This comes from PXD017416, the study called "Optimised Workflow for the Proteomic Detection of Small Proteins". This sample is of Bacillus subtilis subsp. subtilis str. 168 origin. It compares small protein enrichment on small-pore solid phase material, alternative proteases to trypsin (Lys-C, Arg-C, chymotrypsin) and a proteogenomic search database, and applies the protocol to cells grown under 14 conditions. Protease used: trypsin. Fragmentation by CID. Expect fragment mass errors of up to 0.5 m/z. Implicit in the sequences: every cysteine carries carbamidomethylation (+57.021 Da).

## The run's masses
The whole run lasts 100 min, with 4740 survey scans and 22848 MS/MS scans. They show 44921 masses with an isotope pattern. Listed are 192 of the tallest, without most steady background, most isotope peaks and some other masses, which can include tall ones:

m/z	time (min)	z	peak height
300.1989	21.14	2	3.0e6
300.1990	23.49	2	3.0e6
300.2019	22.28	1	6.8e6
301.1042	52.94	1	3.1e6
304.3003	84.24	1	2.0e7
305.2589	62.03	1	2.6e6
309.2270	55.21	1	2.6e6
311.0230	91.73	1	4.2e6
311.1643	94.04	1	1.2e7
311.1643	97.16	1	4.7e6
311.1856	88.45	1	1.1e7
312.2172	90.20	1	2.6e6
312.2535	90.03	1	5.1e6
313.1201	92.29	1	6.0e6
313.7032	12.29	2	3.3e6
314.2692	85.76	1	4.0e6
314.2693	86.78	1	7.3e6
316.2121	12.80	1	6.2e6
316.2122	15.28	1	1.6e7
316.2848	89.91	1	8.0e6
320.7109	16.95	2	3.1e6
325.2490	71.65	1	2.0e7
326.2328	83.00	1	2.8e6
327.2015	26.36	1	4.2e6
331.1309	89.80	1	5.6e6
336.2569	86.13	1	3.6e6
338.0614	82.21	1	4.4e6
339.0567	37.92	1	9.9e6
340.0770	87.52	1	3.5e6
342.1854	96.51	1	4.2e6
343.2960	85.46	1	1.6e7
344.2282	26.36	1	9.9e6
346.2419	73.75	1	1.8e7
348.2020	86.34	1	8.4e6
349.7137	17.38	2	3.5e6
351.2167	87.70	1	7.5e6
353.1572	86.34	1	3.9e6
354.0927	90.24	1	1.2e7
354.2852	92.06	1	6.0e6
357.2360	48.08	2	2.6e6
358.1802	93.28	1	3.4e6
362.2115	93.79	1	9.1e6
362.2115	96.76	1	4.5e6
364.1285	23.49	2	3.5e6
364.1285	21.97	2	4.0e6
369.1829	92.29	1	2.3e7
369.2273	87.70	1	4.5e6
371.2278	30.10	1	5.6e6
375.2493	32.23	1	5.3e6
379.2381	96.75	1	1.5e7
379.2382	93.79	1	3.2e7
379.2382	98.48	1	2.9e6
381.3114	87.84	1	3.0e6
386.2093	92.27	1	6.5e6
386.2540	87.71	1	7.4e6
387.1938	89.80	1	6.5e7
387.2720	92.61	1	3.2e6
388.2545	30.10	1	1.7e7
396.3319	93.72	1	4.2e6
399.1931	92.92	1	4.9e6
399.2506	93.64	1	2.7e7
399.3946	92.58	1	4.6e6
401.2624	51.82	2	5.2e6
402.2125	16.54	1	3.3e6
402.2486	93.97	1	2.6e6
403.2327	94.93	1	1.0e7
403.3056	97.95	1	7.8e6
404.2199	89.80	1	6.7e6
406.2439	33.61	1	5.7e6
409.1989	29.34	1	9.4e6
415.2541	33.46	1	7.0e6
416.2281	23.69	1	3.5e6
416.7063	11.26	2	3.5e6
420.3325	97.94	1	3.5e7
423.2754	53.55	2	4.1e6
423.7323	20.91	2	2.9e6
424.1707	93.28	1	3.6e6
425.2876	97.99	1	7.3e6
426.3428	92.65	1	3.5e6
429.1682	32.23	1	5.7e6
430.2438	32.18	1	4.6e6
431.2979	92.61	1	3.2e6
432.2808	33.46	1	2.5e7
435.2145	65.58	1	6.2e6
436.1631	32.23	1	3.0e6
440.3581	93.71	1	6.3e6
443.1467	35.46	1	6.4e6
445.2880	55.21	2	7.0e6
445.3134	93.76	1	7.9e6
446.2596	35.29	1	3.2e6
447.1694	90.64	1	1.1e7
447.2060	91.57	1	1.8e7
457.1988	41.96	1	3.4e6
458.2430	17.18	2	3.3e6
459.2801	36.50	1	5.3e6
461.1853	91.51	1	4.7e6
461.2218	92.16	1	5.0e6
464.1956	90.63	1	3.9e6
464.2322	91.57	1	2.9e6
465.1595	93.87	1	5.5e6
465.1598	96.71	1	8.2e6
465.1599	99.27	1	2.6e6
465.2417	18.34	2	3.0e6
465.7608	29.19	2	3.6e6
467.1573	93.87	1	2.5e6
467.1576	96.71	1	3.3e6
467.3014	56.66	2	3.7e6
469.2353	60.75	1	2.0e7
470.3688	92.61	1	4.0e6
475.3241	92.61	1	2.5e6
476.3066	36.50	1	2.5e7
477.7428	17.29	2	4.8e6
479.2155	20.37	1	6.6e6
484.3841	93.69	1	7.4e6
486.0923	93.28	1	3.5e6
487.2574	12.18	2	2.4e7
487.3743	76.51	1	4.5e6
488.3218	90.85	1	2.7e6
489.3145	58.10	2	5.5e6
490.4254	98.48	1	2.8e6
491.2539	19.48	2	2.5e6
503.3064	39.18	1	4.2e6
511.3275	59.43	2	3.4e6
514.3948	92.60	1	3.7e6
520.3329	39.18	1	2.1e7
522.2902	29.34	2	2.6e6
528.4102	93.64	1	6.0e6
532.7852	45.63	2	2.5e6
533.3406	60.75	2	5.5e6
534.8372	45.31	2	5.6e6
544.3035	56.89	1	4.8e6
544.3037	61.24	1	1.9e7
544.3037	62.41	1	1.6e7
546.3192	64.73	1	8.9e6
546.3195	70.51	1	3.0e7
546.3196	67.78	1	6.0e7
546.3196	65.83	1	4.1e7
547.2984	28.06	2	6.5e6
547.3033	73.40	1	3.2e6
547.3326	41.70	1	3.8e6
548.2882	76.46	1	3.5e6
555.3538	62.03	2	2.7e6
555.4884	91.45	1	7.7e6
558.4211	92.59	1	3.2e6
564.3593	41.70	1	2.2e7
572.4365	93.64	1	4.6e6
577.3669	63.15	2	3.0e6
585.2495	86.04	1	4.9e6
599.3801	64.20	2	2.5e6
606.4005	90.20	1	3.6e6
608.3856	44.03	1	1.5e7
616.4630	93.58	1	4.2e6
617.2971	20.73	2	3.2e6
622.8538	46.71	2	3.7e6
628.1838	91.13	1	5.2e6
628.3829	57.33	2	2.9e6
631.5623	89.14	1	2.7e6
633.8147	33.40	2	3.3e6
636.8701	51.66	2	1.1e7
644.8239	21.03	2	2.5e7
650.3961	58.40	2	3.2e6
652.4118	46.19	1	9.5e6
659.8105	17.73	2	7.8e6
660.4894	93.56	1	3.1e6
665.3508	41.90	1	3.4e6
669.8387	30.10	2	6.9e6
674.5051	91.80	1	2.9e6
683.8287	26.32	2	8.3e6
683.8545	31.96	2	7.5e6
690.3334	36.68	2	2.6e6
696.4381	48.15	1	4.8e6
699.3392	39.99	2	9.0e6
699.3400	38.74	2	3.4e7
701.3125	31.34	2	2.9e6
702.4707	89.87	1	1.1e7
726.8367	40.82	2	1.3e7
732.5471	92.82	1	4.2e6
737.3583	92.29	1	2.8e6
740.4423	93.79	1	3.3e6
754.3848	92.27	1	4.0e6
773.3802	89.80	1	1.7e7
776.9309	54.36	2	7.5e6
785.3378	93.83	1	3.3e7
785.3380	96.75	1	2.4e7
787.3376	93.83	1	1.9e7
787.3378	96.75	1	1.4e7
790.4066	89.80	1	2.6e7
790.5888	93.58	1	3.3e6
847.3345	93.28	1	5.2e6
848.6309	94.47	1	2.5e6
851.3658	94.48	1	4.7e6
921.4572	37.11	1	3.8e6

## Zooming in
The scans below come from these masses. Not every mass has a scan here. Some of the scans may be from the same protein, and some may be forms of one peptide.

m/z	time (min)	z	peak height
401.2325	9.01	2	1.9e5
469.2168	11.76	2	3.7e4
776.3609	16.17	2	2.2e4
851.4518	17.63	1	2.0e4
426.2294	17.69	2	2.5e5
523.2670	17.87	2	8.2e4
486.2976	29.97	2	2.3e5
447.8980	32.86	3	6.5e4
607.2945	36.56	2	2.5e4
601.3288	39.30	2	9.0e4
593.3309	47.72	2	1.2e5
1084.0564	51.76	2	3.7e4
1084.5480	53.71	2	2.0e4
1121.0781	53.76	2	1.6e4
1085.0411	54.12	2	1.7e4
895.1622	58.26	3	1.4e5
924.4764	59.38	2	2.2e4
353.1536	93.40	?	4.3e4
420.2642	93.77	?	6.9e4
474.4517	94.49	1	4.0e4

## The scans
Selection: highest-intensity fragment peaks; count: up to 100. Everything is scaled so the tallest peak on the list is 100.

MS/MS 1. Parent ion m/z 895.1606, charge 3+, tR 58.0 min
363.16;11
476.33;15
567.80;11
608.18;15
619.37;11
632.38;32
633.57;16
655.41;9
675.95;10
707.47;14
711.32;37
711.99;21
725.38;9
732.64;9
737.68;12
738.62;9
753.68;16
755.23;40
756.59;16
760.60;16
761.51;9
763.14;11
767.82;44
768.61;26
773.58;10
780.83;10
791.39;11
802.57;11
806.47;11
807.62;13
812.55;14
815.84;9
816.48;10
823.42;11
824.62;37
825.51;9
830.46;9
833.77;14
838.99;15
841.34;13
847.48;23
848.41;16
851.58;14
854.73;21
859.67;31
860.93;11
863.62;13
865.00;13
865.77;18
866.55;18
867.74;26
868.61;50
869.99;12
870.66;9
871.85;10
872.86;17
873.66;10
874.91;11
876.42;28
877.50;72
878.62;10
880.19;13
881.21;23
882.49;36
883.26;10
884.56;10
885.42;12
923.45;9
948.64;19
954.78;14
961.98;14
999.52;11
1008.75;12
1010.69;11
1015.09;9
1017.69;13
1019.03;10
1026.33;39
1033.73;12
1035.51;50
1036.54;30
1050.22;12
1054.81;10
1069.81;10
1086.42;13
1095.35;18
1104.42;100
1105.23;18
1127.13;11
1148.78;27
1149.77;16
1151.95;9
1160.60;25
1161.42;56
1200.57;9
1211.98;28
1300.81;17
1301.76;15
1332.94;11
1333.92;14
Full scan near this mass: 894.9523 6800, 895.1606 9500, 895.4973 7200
Peak assignments:
363.16 y3
476.33 y4
632.38 y6
847.48 y8
948.64 y9
1035.51 y10
1148.78 y11
619.37 b12++
675.95 b13++
711.32 b14++
767.82 b15++
824.62 b16++
961.98 b19++
1026.33 b20++
1054.81 b21++
1104.42 b22++
1160.60 b23++
830.46 y8-NH3
633.57 y6 13C
848.41 y8 13C
1036.54 y10 13C
1149.77 y11 13C
Putative peptide: SN[Deamidated]EVPRVLNGLGIAIISTSQGVLTDK at M+1
Match confidence: strong, 90%
Alternative assignments: none close

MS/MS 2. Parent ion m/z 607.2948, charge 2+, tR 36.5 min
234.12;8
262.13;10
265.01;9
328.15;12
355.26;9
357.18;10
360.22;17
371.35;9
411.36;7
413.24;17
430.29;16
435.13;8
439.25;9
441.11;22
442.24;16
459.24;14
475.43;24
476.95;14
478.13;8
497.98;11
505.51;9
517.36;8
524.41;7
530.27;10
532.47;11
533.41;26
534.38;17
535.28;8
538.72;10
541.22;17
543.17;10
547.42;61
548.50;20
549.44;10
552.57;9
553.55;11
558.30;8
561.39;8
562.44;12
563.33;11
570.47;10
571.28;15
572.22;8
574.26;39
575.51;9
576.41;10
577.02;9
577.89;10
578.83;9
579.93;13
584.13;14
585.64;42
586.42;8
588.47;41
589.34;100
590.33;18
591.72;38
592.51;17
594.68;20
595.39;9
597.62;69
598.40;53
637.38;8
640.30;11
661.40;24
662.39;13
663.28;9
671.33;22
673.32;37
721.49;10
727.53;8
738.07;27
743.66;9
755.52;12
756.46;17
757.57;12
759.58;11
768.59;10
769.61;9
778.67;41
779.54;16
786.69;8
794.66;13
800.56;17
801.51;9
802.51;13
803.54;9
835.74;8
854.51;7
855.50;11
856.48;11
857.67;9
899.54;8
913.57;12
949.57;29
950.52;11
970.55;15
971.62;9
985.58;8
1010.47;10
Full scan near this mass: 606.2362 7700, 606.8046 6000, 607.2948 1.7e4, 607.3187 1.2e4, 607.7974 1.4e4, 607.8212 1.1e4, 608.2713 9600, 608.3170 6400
Peak assignments:
360.22 y3
459.24 y4
574.26 y5
673.32 y6
265.01 b2
541.22 b4
640.30 b5
854.51 b7
1010.47 b8
Putative peptide: YTFEVDVRAN
Match confidence: very strong, 99%
Alternative assignments: none close

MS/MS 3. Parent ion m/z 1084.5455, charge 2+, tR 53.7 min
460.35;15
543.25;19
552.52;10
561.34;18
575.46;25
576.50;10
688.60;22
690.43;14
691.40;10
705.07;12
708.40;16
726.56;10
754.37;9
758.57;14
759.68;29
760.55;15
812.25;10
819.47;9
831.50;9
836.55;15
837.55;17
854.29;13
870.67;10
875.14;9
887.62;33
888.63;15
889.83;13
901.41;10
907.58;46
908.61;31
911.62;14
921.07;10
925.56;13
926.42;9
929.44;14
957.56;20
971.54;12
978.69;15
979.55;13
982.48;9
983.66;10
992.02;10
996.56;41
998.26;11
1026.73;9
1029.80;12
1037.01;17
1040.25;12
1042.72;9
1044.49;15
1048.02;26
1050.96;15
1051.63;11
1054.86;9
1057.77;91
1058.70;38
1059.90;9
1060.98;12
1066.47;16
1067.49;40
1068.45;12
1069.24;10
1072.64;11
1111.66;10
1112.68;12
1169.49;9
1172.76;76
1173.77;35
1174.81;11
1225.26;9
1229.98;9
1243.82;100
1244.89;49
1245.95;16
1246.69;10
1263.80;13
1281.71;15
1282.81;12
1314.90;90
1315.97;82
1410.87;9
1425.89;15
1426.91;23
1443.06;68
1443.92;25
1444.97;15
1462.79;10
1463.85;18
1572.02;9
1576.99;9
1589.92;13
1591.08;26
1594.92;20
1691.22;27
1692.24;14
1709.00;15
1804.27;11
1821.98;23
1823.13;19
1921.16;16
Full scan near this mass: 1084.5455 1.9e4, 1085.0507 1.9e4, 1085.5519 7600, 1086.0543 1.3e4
Peak assignments:
575.46 y5
688.60 y6
759.68 y7
887.62 y8
1057.77 y10
1172.76 y11
1243.82 y12
1314.90 y13
1443.06 y14
1589.92 y15
726.56 b6
925.56 b8
996.56 b9
1111.66 b10
1281.71 b12
1709.00 b16
1821.98 b17
1921.16 b18
870.67 y8-NH3
983.66 y9-NH3
1425.89 y14-NH3
561.34 b5-H2O
708.40 b6-H2O
836.55 b7-H2O
907.58 b8-H2O
1462.79 b14-H2O
1463.85 b14-NH3
460.35 b4-H2O or y4
576.50 y5 13C
760.55 y7 13C
888.63 y8 13C
908.61 b8-H2O 13C
926.42 b8 13C
1058.70 y10 13C
1173.77 y11 13C
1244.89 y12 13C
1282.81 b12 13C
1315.97 y13 13C
1443.92 y14 13C
1823.13 b17 13C
Putative peptide: EGYQTFQAAN[Deamidated]GLQALDIVTK
Match confidence: very strong, 98%
Alternative assignments: none close

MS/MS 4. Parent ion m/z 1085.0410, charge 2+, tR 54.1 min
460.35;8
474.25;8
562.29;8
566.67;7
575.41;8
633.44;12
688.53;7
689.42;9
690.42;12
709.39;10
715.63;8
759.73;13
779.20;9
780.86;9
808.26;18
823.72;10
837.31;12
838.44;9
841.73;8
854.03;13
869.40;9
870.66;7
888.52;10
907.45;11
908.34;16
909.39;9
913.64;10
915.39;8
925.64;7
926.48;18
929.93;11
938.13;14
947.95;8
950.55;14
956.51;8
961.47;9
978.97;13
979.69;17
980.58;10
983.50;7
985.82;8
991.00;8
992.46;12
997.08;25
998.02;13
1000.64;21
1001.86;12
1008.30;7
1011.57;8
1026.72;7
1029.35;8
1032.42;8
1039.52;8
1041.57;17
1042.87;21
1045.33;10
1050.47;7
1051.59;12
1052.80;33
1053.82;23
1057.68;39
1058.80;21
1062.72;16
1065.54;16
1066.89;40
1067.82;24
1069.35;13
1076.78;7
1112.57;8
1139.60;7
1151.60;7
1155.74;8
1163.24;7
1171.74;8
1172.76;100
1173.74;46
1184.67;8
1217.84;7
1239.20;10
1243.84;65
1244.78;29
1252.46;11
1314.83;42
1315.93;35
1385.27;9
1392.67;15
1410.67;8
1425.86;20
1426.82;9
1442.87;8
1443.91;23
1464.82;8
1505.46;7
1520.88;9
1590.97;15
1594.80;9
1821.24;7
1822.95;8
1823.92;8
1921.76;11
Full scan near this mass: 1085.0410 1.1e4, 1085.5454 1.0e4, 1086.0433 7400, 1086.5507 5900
Compared with scan 3, the neutral mass is about 0.99 Da heavier. Shared peaks include that scan's y5, y6, y10, y11, y12 and y13.
Peak assignments:
460.35 y4
575.41 y5
688.53 y6
1000.64 y9
1057.68 y10
1172.76 y11
1243.84 y12
1314.83 y13
1443.91 y14
1590.97 y15
926.48 b8
1112.57 b10
1410.67 b13
1594.80 b15
1822.95 b17
870.66 y8-NH3
1155.74 y11-NH3
1425.86 y14-H2O
562.29 b5-NH3
709.39 b6-NH3
1151.60 b11-H2O
1392.67 b13-H2O
1464.82 b14-NH3
1058.80 y10 13C
1173.74 y11 13C
1244.78 y12 13C
1315.93 y13 13C
1823.92 b17 13C
Putative peptide: EGYQTFQ[Deamidated]AAN[Deamidated]GLQALDIVTK
Match confidence: weak, 60%
Alternative assignments: EGYQ[Deamidated]TFQAAN[Deamidated]GLQALDIVTK (very weak, 30%)
Same sequence; the site is what is uncertain.

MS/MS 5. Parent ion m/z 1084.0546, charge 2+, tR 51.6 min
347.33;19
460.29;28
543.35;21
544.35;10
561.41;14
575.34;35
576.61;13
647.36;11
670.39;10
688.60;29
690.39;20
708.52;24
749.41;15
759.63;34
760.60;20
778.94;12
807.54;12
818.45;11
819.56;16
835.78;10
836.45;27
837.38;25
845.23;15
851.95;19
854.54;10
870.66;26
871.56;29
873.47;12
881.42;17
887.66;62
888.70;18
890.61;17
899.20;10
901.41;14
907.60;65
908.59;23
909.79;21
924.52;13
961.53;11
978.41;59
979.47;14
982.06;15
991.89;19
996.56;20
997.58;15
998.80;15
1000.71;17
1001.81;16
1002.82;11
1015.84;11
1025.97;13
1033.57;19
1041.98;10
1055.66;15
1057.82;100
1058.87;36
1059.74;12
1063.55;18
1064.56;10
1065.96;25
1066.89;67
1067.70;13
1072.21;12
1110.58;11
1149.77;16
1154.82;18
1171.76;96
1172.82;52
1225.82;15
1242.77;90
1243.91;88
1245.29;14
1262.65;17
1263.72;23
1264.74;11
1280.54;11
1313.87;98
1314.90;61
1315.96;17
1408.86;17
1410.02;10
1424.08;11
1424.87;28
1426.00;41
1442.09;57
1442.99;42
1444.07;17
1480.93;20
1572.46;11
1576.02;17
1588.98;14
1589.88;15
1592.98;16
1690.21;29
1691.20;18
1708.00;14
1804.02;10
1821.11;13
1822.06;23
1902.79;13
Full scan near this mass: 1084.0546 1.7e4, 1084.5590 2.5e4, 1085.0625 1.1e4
Compared with scan 3, the neutral mass is about 0.98 Da lighter. The peaks in common include that scan's b9, y5, y6, y7, y8 and y10.
Peak assignments:
347.33 y3
575.34 y5
688.60 y6
759.63 y7
887.66 y8
1000.71 y9
1057.82 y10
1171.76 y11
1242.77 y12
1313.87 y13
1442.09 y14
1588.98 y15
1690.21 y16
854.54 b7
996.56 b9
1110.58 b10
1280.54 b12
1408.86 b13
1592.98 b15
1708.00 b16
1821.11 b17
870.66 y8-NH3
1154.82 y11-NH3
1225.82 y12-NH3
1424.87 y14-NH3
561.41 b5-H2O
708.52 b6-H2O
836.45 b7-H2O
907.60 b8-H2O
978.41 b9-H2O
1149.77 b11-H2O
1262.65 b12-H2O
1263.72 b12-NH3
1804.02 b17-NH3
460.29 y4 or b4-H2O
760.60 y7 13C
888.70 y8 13C
997.58 b9 13C
1058.87 y10 13C
1172.82 y11 13C
1243.91 y12 13C
1264.74 b12-NH3 13C
1314.90 y13 13C
1410.02 b13 13C
1442.99 y14 13C
1589.88 y15 13C
1691.20 y16 13C
Putative peptide: EGYQTFQAANGLQALDIVTK
Match confidence: very strong, 99%
Alternative assignments: none close

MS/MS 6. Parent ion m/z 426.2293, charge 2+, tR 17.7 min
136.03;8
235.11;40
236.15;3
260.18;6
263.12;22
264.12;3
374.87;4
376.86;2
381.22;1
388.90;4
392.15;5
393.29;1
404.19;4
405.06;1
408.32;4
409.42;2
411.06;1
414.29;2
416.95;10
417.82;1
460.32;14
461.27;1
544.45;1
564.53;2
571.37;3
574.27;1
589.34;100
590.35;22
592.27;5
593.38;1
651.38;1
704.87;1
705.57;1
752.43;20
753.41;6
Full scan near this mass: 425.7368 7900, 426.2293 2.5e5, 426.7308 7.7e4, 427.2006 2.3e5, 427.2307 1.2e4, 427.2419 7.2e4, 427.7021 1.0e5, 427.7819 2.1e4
Peak assignments:
260.18 y2
460.32 y4
589.34 y5
752.43 y6
263.12 b2
392.15 b3
592.27 b5
571.37 y5-H2O
235.11 a2
416.95 p-H2O++
136.03 Imm-Y
393.29 b3 13C
461.27 y4 13C
590.35 y5 13C
593.38 b5 13C
753.41 y6 13C
Putative peptide: VYEAEIK
Match confidence: very strong, 99%
Alternative assignments: none close

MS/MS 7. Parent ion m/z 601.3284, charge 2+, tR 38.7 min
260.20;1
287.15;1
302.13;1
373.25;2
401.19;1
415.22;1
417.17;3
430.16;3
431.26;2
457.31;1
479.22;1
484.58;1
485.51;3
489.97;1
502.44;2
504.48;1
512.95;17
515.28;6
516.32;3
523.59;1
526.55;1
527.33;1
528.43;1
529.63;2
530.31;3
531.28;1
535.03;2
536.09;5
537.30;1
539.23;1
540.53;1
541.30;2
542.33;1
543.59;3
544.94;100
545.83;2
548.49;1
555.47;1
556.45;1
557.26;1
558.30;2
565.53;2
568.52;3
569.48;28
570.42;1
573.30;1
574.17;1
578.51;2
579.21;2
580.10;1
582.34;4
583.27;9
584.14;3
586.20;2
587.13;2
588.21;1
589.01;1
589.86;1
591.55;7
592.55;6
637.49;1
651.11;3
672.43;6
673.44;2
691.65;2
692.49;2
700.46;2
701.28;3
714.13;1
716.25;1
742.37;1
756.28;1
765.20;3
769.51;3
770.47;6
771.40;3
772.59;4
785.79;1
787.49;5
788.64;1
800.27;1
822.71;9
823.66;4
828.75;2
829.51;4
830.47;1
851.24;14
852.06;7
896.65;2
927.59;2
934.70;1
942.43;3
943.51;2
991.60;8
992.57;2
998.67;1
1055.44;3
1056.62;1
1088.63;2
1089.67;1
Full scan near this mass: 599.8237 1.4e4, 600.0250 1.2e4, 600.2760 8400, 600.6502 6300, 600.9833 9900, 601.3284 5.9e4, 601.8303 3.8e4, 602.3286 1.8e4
Peak assignments:
373.25 y3
787.49 y7
991.60 y9
544.94 y10++
530.31 b5
829.51 b8
942.43 b9
1055.44 b10
769.51 y7-H2O
770.47 y7-NH3
569.48 b6-H2O
531.28 b5 13C
570.42 b6-H2O 13C
771.40 y7-NH3 13C
788.64 y7 13C
830.47 b8 13C
943.51 b9 13C
992.57 y9 13C
1056.62 b10 13C
Putative peptide: IPGM[Oxidation]DGIEILK
Match confidence: very strong, 99%
Alternative assignments: none close

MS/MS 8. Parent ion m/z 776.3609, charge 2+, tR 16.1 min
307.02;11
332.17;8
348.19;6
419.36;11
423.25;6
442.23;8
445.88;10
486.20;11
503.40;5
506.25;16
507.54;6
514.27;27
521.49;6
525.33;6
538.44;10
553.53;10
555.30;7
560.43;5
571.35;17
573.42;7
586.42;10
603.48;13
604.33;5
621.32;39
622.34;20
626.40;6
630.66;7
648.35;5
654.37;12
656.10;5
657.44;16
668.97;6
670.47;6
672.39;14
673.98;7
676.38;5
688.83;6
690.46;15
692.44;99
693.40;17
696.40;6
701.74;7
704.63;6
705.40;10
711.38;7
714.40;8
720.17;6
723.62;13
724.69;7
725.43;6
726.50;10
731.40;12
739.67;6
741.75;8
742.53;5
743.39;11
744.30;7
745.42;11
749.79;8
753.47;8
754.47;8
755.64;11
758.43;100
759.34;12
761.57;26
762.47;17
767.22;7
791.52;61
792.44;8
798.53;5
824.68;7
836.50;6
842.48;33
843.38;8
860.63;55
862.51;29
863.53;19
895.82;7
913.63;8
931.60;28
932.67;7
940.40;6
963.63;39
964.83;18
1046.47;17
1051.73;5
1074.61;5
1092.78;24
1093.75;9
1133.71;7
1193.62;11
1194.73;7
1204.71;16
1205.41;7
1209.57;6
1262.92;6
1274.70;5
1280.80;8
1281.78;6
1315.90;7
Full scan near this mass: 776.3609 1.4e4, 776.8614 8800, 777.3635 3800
Peak assignments:
348.19 y3
419.36 y4
506.25 y5
621.32 y6
692.44 y7
791.52 y8
862.51 y9
963.63 y10
1092.78 y11
1193.62 y12
1280.80 y13
705.40 y14++
690.46 b7
761.57 b8
860.63 b9
931.60 b10
1046.47 b11
1133.71 b12
1204.71 b13
603.48 y6-H2O
1074.61 y11-H2O
442.23 b5-H2O
571.35 b6-H2O
672.39 b7-H2O
743.39 b8-H2O
842.48 b9-H2O
913.63 b10-H2O
622.34 y6 13C
693.40 y7 13C
744.30 b8-H2O 13C
762.47 b8 13C
792.44 y8 13C
843.38 b9-H2O 13C
863.53 y9 13C
932.67 b10 13C
1093.75 y11 13C
1194.73 y12 13C
1281.78 y13 13C
Putative peptide: AAESTETAVADSASNK
Match confidence: very strong, 99%
Alternative assignments: none close

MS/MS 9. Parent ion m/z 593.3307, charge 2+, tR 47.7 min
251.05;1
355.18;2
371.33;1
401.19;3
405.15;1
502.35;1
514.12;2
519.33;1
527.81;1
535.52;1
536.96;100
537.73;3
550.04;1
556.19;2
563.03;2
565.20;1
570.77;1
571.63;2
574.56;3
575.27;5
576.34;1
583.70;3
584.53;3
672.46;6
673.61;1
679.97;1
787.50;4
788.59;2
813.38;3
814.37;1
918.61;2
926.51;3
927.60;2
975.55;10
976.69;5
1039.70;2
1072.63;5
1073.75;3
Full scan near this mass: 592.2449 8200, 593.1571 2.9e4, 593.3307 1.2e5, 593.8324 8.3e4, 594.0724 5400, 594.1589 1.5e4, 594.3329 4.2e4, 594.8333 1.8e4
Against scan 7, this peptide measures about 16.00 Da lighter. Shared peaks include scan 7's y7. Shifted by that mass: that scan's b5 to 514.12, b8 to 813.38, b9 to 926.51, b10 to 1039.70, y9 to 975.55.
Peak assignments:
502.35 y4
672.46 y6
787.50 y7
975.55 y9
1072.63 y10
536.96 y10++
514.12 b5
813.38 b8
926.51 b9
1039.70 b10
584.53 p-H2O++
673.61 y6 13C
788.59 y7 13C
814.37 b8 13C
927.60 b9 13C
976.69 y9 13C
1073.75 y10 13C
Putative peptide: IPGMDGIEILK
Match confidence: very strong, 99%
Alternative assignments: none close

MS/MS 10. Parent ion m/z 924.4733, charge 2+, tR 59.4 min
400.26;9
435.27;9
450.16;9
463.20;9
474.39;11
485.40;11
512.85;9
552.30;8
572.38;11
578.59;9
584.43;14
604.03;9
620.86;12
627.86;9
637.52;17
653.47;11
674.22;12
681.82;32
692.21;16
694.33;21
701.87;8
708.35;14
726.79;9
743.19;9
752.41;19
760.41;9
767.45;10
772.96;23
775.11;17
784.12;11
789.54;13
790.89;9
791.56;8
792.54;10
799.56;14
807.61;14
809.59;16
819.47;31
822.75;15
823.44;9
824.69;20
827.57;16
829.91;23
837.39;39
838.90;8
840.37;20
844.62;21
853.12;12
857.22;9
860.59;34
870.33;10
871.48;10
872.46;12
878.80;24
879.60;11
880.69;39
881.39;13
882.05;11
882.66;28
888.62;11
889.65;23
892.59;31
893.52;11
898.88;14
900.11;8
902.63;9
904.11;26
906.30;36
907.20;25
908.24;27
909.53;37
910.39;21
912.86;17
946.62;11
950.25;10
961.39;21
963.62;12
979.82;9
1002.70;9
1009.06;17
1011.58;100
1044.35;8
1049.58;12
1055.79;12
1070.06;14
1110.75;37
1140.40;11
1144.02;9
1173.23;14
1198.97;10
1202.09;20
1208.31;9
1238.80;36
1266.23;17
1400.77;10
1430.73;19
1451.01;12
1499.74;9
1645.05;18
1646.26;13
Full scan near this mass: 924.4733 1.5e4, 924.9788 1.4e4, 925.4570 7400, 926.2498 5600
Peak assignments:
694.33 y6
809.59 y7
1011.58 y9
1110.75 y10
1238.80 y11
775.11 y13++
463.20 b4
837.39 b7
1430.73 b12
400.26 y4-H2O
819.47 b7-H2O
435.27 a4
Putative peptide: LADYFQVTTDYLLTGK
Match confidence: very strong, 99%
Alternative assignments: none close

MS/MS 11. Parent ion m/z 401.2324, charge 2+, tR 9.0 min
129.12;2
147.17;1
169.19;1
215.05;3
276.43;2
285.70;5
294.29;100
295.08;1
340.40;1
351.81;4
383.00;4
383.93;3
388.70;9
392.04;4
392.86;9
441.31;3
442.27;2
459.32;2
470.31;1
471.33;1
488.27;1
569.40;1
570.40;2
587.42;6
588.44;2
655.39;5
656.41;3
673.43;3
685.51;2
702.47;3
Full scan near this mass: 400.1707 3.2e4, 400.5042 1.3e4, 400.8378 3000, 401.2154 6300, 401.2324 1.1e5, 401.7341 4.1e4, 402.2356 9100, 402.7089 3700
Peak assignments:
147.17 y1
587.42 y5
294.29 y5++
702.47 y6
351.81 y6++
215.05 b2
655.39 b6
570.40 y5-NH3
685.51 y6-NH3
588.44 y5 13C
Putative peptide: VDVRANK
Match confidence: very strong, 99%
Alternative assignments: none close

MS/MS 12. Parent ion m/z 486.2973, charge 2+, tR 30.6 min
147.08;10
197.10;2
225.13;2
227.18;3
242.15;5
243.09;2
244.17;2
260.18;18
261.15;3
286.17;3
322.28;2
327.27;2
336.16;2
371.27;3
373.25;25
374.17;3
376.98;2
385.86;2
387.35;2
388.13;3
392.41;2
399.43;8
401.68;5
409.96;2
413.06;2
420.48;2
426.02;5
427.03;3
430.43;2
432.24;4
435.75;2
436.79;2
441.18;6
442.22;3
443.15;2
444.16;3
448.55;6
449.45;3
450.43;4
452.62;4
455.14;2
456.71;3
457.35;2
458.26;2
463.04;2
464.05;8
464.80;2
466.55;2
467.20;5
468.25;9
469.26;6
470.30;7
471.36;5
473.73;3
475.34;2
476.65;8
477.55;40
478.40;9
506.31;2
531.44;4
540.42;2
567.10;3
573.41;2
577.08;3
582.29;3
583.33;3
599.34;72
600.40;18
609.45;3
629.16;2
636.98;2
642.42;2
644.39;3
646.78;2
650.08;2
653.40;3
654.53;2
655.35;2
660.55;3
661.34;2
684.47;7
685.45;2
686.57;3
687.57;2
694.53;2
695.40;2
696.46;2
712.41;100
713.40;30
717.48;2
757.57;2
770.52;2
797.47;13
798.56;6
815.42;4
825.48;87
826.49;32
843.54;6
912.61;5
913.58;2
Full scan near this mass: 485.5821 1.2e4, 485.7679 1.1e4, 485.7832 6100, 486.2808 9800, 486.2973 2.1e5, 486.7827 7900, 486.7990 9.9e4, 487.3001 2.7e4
Peak assignments:
147.08 y1
260.18 y2
373.25 y3
573.41 y5
815.42 y7
286.17 b2
470.30 b4
599.34 b5
712.41 b6
825.48 b7
242.15 y2-H2O
582.29 b5-NH3
695.40 b6-NH3
371.27 a3
797.47 y7-H2O or a7
477.55 p-H2O++
374.17 y3 13C
600.40 b5 13C
713.40 b6 13C
826.49 b7 13C
Putative peptide: REIAEILK
Match confidence: very strong, 99%
Alternative assignments: none close

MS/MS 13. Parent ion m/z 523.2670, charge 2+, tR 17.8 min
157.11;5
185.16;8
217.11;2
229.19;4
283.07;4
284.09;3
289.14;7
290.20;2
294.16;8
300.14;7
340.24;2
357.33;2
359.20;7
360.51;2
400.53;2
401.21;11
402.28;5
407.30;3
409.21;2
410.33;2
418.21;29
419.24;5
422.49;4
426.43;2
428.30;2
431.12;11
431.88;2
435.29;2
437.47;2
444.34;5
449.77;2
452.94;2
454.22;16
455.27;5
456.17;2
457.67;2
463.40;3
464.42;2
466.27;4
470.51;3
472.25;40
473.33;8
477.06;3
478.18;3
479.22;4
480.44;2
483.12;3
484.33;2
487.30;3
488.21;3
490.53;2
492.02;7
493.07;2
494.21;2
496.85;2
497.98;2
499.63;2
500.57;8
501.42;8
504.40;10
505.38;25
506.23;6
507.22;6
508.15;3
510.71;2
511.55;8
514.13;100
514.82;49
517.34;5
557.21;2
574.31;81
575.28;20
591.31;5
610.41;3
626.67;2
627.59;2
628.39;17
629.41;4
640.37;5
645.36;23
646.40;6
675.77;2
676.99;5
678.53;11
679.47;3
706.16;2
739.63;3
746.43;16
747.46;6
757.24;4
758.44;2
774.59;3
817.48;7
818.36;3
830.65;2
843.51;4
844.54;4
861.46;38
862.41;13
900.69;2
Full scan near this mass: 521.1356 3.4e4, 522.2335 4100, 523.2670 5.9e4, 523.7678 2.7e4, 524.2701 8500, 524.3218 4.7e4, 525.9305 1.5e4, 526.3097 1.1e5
Peak assignments:
289.14 y2
418.21 y3
517.34 y4
574.31 y5
645.36 y6
746.43 y7
861.46 y8
431.12 y8++
185.16 b2
300.14 b3
401.21 b4
472.25 b5
628.39 b7
454.22 b5-H2O
610.41 b7-H2O
514.13 p-H2O++
419.24 y3 13C
455.27 b5-H2O 13C
473.33 b5 13C
575.28 y5 13C
629.41 b7 13C
646.40 y6 13C
747.46 y7 13C
862.41 y8 13C
Putative peptide: ALDTAGVENR
Match confidence: very strong, 99%
Alternative assignments: none close

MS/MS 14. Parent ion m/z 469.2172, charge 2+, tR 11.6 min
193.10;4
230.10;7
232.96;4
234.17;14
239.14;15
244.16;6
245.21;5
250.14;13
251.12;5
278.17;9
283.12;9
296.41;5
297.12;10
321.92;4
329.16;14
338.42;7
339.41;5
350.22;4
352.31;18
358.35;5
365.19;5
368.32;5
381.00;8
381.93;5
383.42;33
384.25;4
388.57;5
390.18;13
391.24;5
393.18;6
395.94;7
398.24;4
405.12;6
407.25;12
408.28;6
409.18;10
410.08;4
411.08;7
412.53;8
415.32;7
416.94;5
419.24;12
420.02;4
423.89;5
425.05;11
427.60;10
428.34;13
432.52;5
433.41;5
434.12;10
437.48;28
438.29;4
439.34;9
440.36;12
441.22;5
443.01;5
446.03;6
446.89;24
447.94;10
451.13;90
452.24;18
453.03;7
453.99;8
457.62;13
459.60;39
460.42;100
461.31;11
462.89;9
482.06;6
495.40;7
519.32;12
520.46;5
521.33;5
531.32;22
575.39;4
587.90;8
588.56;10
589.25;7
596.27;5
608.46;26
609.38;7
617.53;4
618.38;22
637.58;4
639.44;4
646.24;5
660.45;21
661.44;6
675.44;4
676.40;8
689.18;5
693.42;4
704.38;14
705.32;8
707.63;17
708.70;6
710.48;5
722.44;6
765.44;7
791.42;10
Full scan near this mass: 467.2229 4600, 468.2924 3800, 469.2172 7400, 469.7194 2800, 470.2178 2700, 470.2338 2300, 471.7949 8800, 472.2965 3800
Peak assignments:
234.17 y2
244.16 b2
575.39 b5
704.38 b6
791.42 b7
676.40 y6-H2O or a6
705.32 b6 13C
Putative peptide: QDFSPESK
Match confidence: moderate, 70%
Alternative assignments: something else (very weak, 30%)

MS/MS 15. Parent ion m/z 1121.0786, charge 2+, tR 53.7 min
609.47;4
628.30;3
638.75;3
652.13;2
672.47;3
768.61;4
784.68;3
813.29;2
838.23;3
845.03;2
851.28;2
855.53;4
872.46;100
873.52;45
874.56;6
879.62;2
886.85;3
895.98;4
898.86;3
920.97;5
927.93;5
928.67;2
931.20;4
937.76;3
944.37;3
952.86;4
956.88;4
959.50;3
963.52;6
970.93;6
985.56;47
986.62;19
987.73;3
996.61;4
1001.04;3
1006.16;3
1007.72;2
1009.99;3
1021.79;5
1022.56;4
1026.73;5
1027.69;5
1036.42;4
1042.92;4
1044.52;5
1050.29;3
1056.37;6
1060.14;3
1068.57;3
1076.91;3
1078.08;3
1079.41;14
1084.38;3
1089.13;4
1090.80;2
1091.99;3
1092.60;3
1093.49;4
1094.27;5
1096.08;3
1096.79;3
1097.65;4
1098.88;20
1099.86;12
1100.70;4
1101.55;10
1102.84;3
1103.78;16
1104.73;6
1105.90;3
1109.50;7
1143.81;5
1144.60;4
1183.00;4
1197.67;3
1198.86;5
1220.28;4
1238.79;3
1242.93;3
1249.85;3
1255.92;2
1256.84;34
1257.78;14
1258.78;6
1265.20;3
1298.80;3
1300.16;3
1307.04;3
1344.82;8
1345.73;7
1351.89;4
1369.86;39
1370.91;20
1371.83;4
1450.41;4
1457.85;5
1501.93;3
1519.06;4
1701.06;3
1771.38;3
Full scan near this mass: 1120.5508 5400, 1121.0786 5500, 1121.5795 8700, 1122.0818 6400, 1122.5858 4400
Peak assignments:
872.46 y7
985.56 y8
1098.88 y9
1197.67 y10
1344.82 y11
1457.85 y12
1044.52 b10
1143.81 b11
1256.84 b12
1369.86 b13
855.53 y7-NH3
879.62 b9-H2O
1027.69 b10-NH3
1238.79 b12-H2O
1351.89 b13-H2O
873.52 y7 13C
986.62 y8 13C
1099.86 y9 13C
1257.78 b12 13C
1345.73 y11 13C
1370.91 b13 13C
Putative peptide: EAAAQAEIIM[Oxidation]VLLPDEQQQK
Match confidence: strong, 90%
Alternative assignments: none close

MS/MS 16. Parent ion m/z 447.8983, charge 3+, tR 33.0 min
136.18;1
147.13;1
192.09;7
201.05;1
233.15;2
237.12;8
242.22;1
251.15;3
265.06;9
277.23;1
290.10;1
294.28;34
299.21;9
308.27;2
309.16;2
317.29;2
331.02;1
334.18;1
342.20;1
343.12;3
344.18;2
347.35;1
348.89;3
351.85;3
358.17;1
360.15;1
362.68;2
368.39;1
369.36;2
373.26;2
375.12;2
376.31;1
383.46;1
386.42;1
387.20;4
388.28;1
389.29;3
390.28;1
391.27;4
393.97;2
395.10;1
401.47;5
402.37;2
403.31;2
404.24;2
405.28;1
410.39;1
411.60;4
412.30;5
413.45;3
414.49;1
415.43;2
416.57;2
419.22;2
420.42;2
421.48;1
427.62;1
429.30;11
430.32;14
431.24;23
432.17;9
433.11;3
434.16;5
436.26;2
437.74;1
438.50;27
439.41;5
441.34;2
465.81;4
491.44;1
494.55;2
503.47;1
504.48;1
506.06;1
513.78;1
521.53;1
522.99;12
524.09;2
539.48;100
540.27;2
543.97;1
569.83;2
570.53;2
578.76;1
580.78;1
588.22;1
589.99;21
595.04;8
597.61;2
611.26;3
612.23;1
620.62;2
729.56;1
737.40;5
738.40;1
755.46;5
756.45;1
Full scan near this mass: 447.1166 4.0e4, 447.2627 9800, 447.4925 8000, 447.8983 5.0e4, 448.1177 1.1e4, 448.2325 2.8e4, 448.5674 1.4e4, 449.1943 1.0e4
Compared with scan 11, this peptide measures about 540.22 Da heavier. The peaks in common include that scan's y5++ and y6++. Moved by the same mass: scan 11's b2 to 755.46 (b6 here).
Peak assignments:
294.28 y5++
351.85 y6++
401.47 y7++
465.81 y8++
539.48 y9++
265.06 b2
412.30 b3
755.46 b6
237.12 a2
756.45 b6 13C
Putative peptide: YTFEVDVRANK
Match confidence: very strong, 99%
Alternative assignments: none close

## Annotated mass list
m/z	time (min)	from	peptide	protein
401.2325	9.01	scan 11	VDVRANK	rplW
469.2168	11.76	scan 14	QDFSPESK (uncertain)	xre, if the peptide is right
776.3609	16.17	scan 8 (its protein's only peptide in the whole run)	AAESTETAVADSASNK	cwlQ (rests on one peptide)
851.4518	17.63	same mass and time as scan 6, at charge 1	VYEAEIK	ilvC
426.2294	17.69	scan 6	VYEAEIK	ilvC
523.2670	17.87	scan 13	ALDTAGVENR	rpsL
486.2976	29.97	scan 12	REIAEILK	rpsH
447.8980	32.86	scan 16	YTFEVDVRANK	rplW
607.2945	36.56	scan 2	YTFEVDVRAN	rplW
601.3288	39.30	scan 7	IPGM[Oxidation]DGIEILK	spo0F
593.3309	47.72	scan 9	IPGMDGIEILK	spo0F
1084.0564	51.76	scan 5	EGYQTFQAANGLQALDIVTK	spo0F
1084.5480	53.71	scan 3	EGYQTFQAAN[Deamidated]GLQALDIVTK	spo0F
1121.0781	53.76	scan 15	EAAAQAEIIM[Oxidation]VLLPDEQQQK	ilvC
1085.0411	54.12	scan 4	EGYQTFQ[Deamidated]AAN[Deamidated]GLQALDIVTK (site uncertain)	spo0F
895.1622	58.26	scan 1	SN[Deamidated]EVPRVLNGLGIAIISTSQGVLTDK at M+1	rpsH
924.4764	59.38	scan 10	LADYFQVTTDYLLTGK	xre
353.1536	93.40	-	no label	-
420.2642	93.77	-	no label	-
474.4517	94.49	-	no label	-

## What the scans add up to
- Scans 1 and 12: 2 peptides of Small ribosomal subunit protein uS8 (rpsH, P12879). These scans cover residues 34-41 and 91-116 of its 132 residues.
- Scans 2, 11 and 16: 3 peptides of Large ribosomal subunit protein uL23 (rplW, P42924). These scans cover residues 26-36 of its 95 residues.
- Scans 3, 4, 5, 7 and 9: 2 peptides of Sporulation initiation phosphotransferase F (spo0F, P06628). These scans cover residues 26-45 and 57-67 of its 124 residues.
- Scans 6 and 15: 2 peptides of Ketol-acid reductoisomerase (NADP(+)) (ilvC, P37253). These scans cover residues 68-94 of its 342 residues.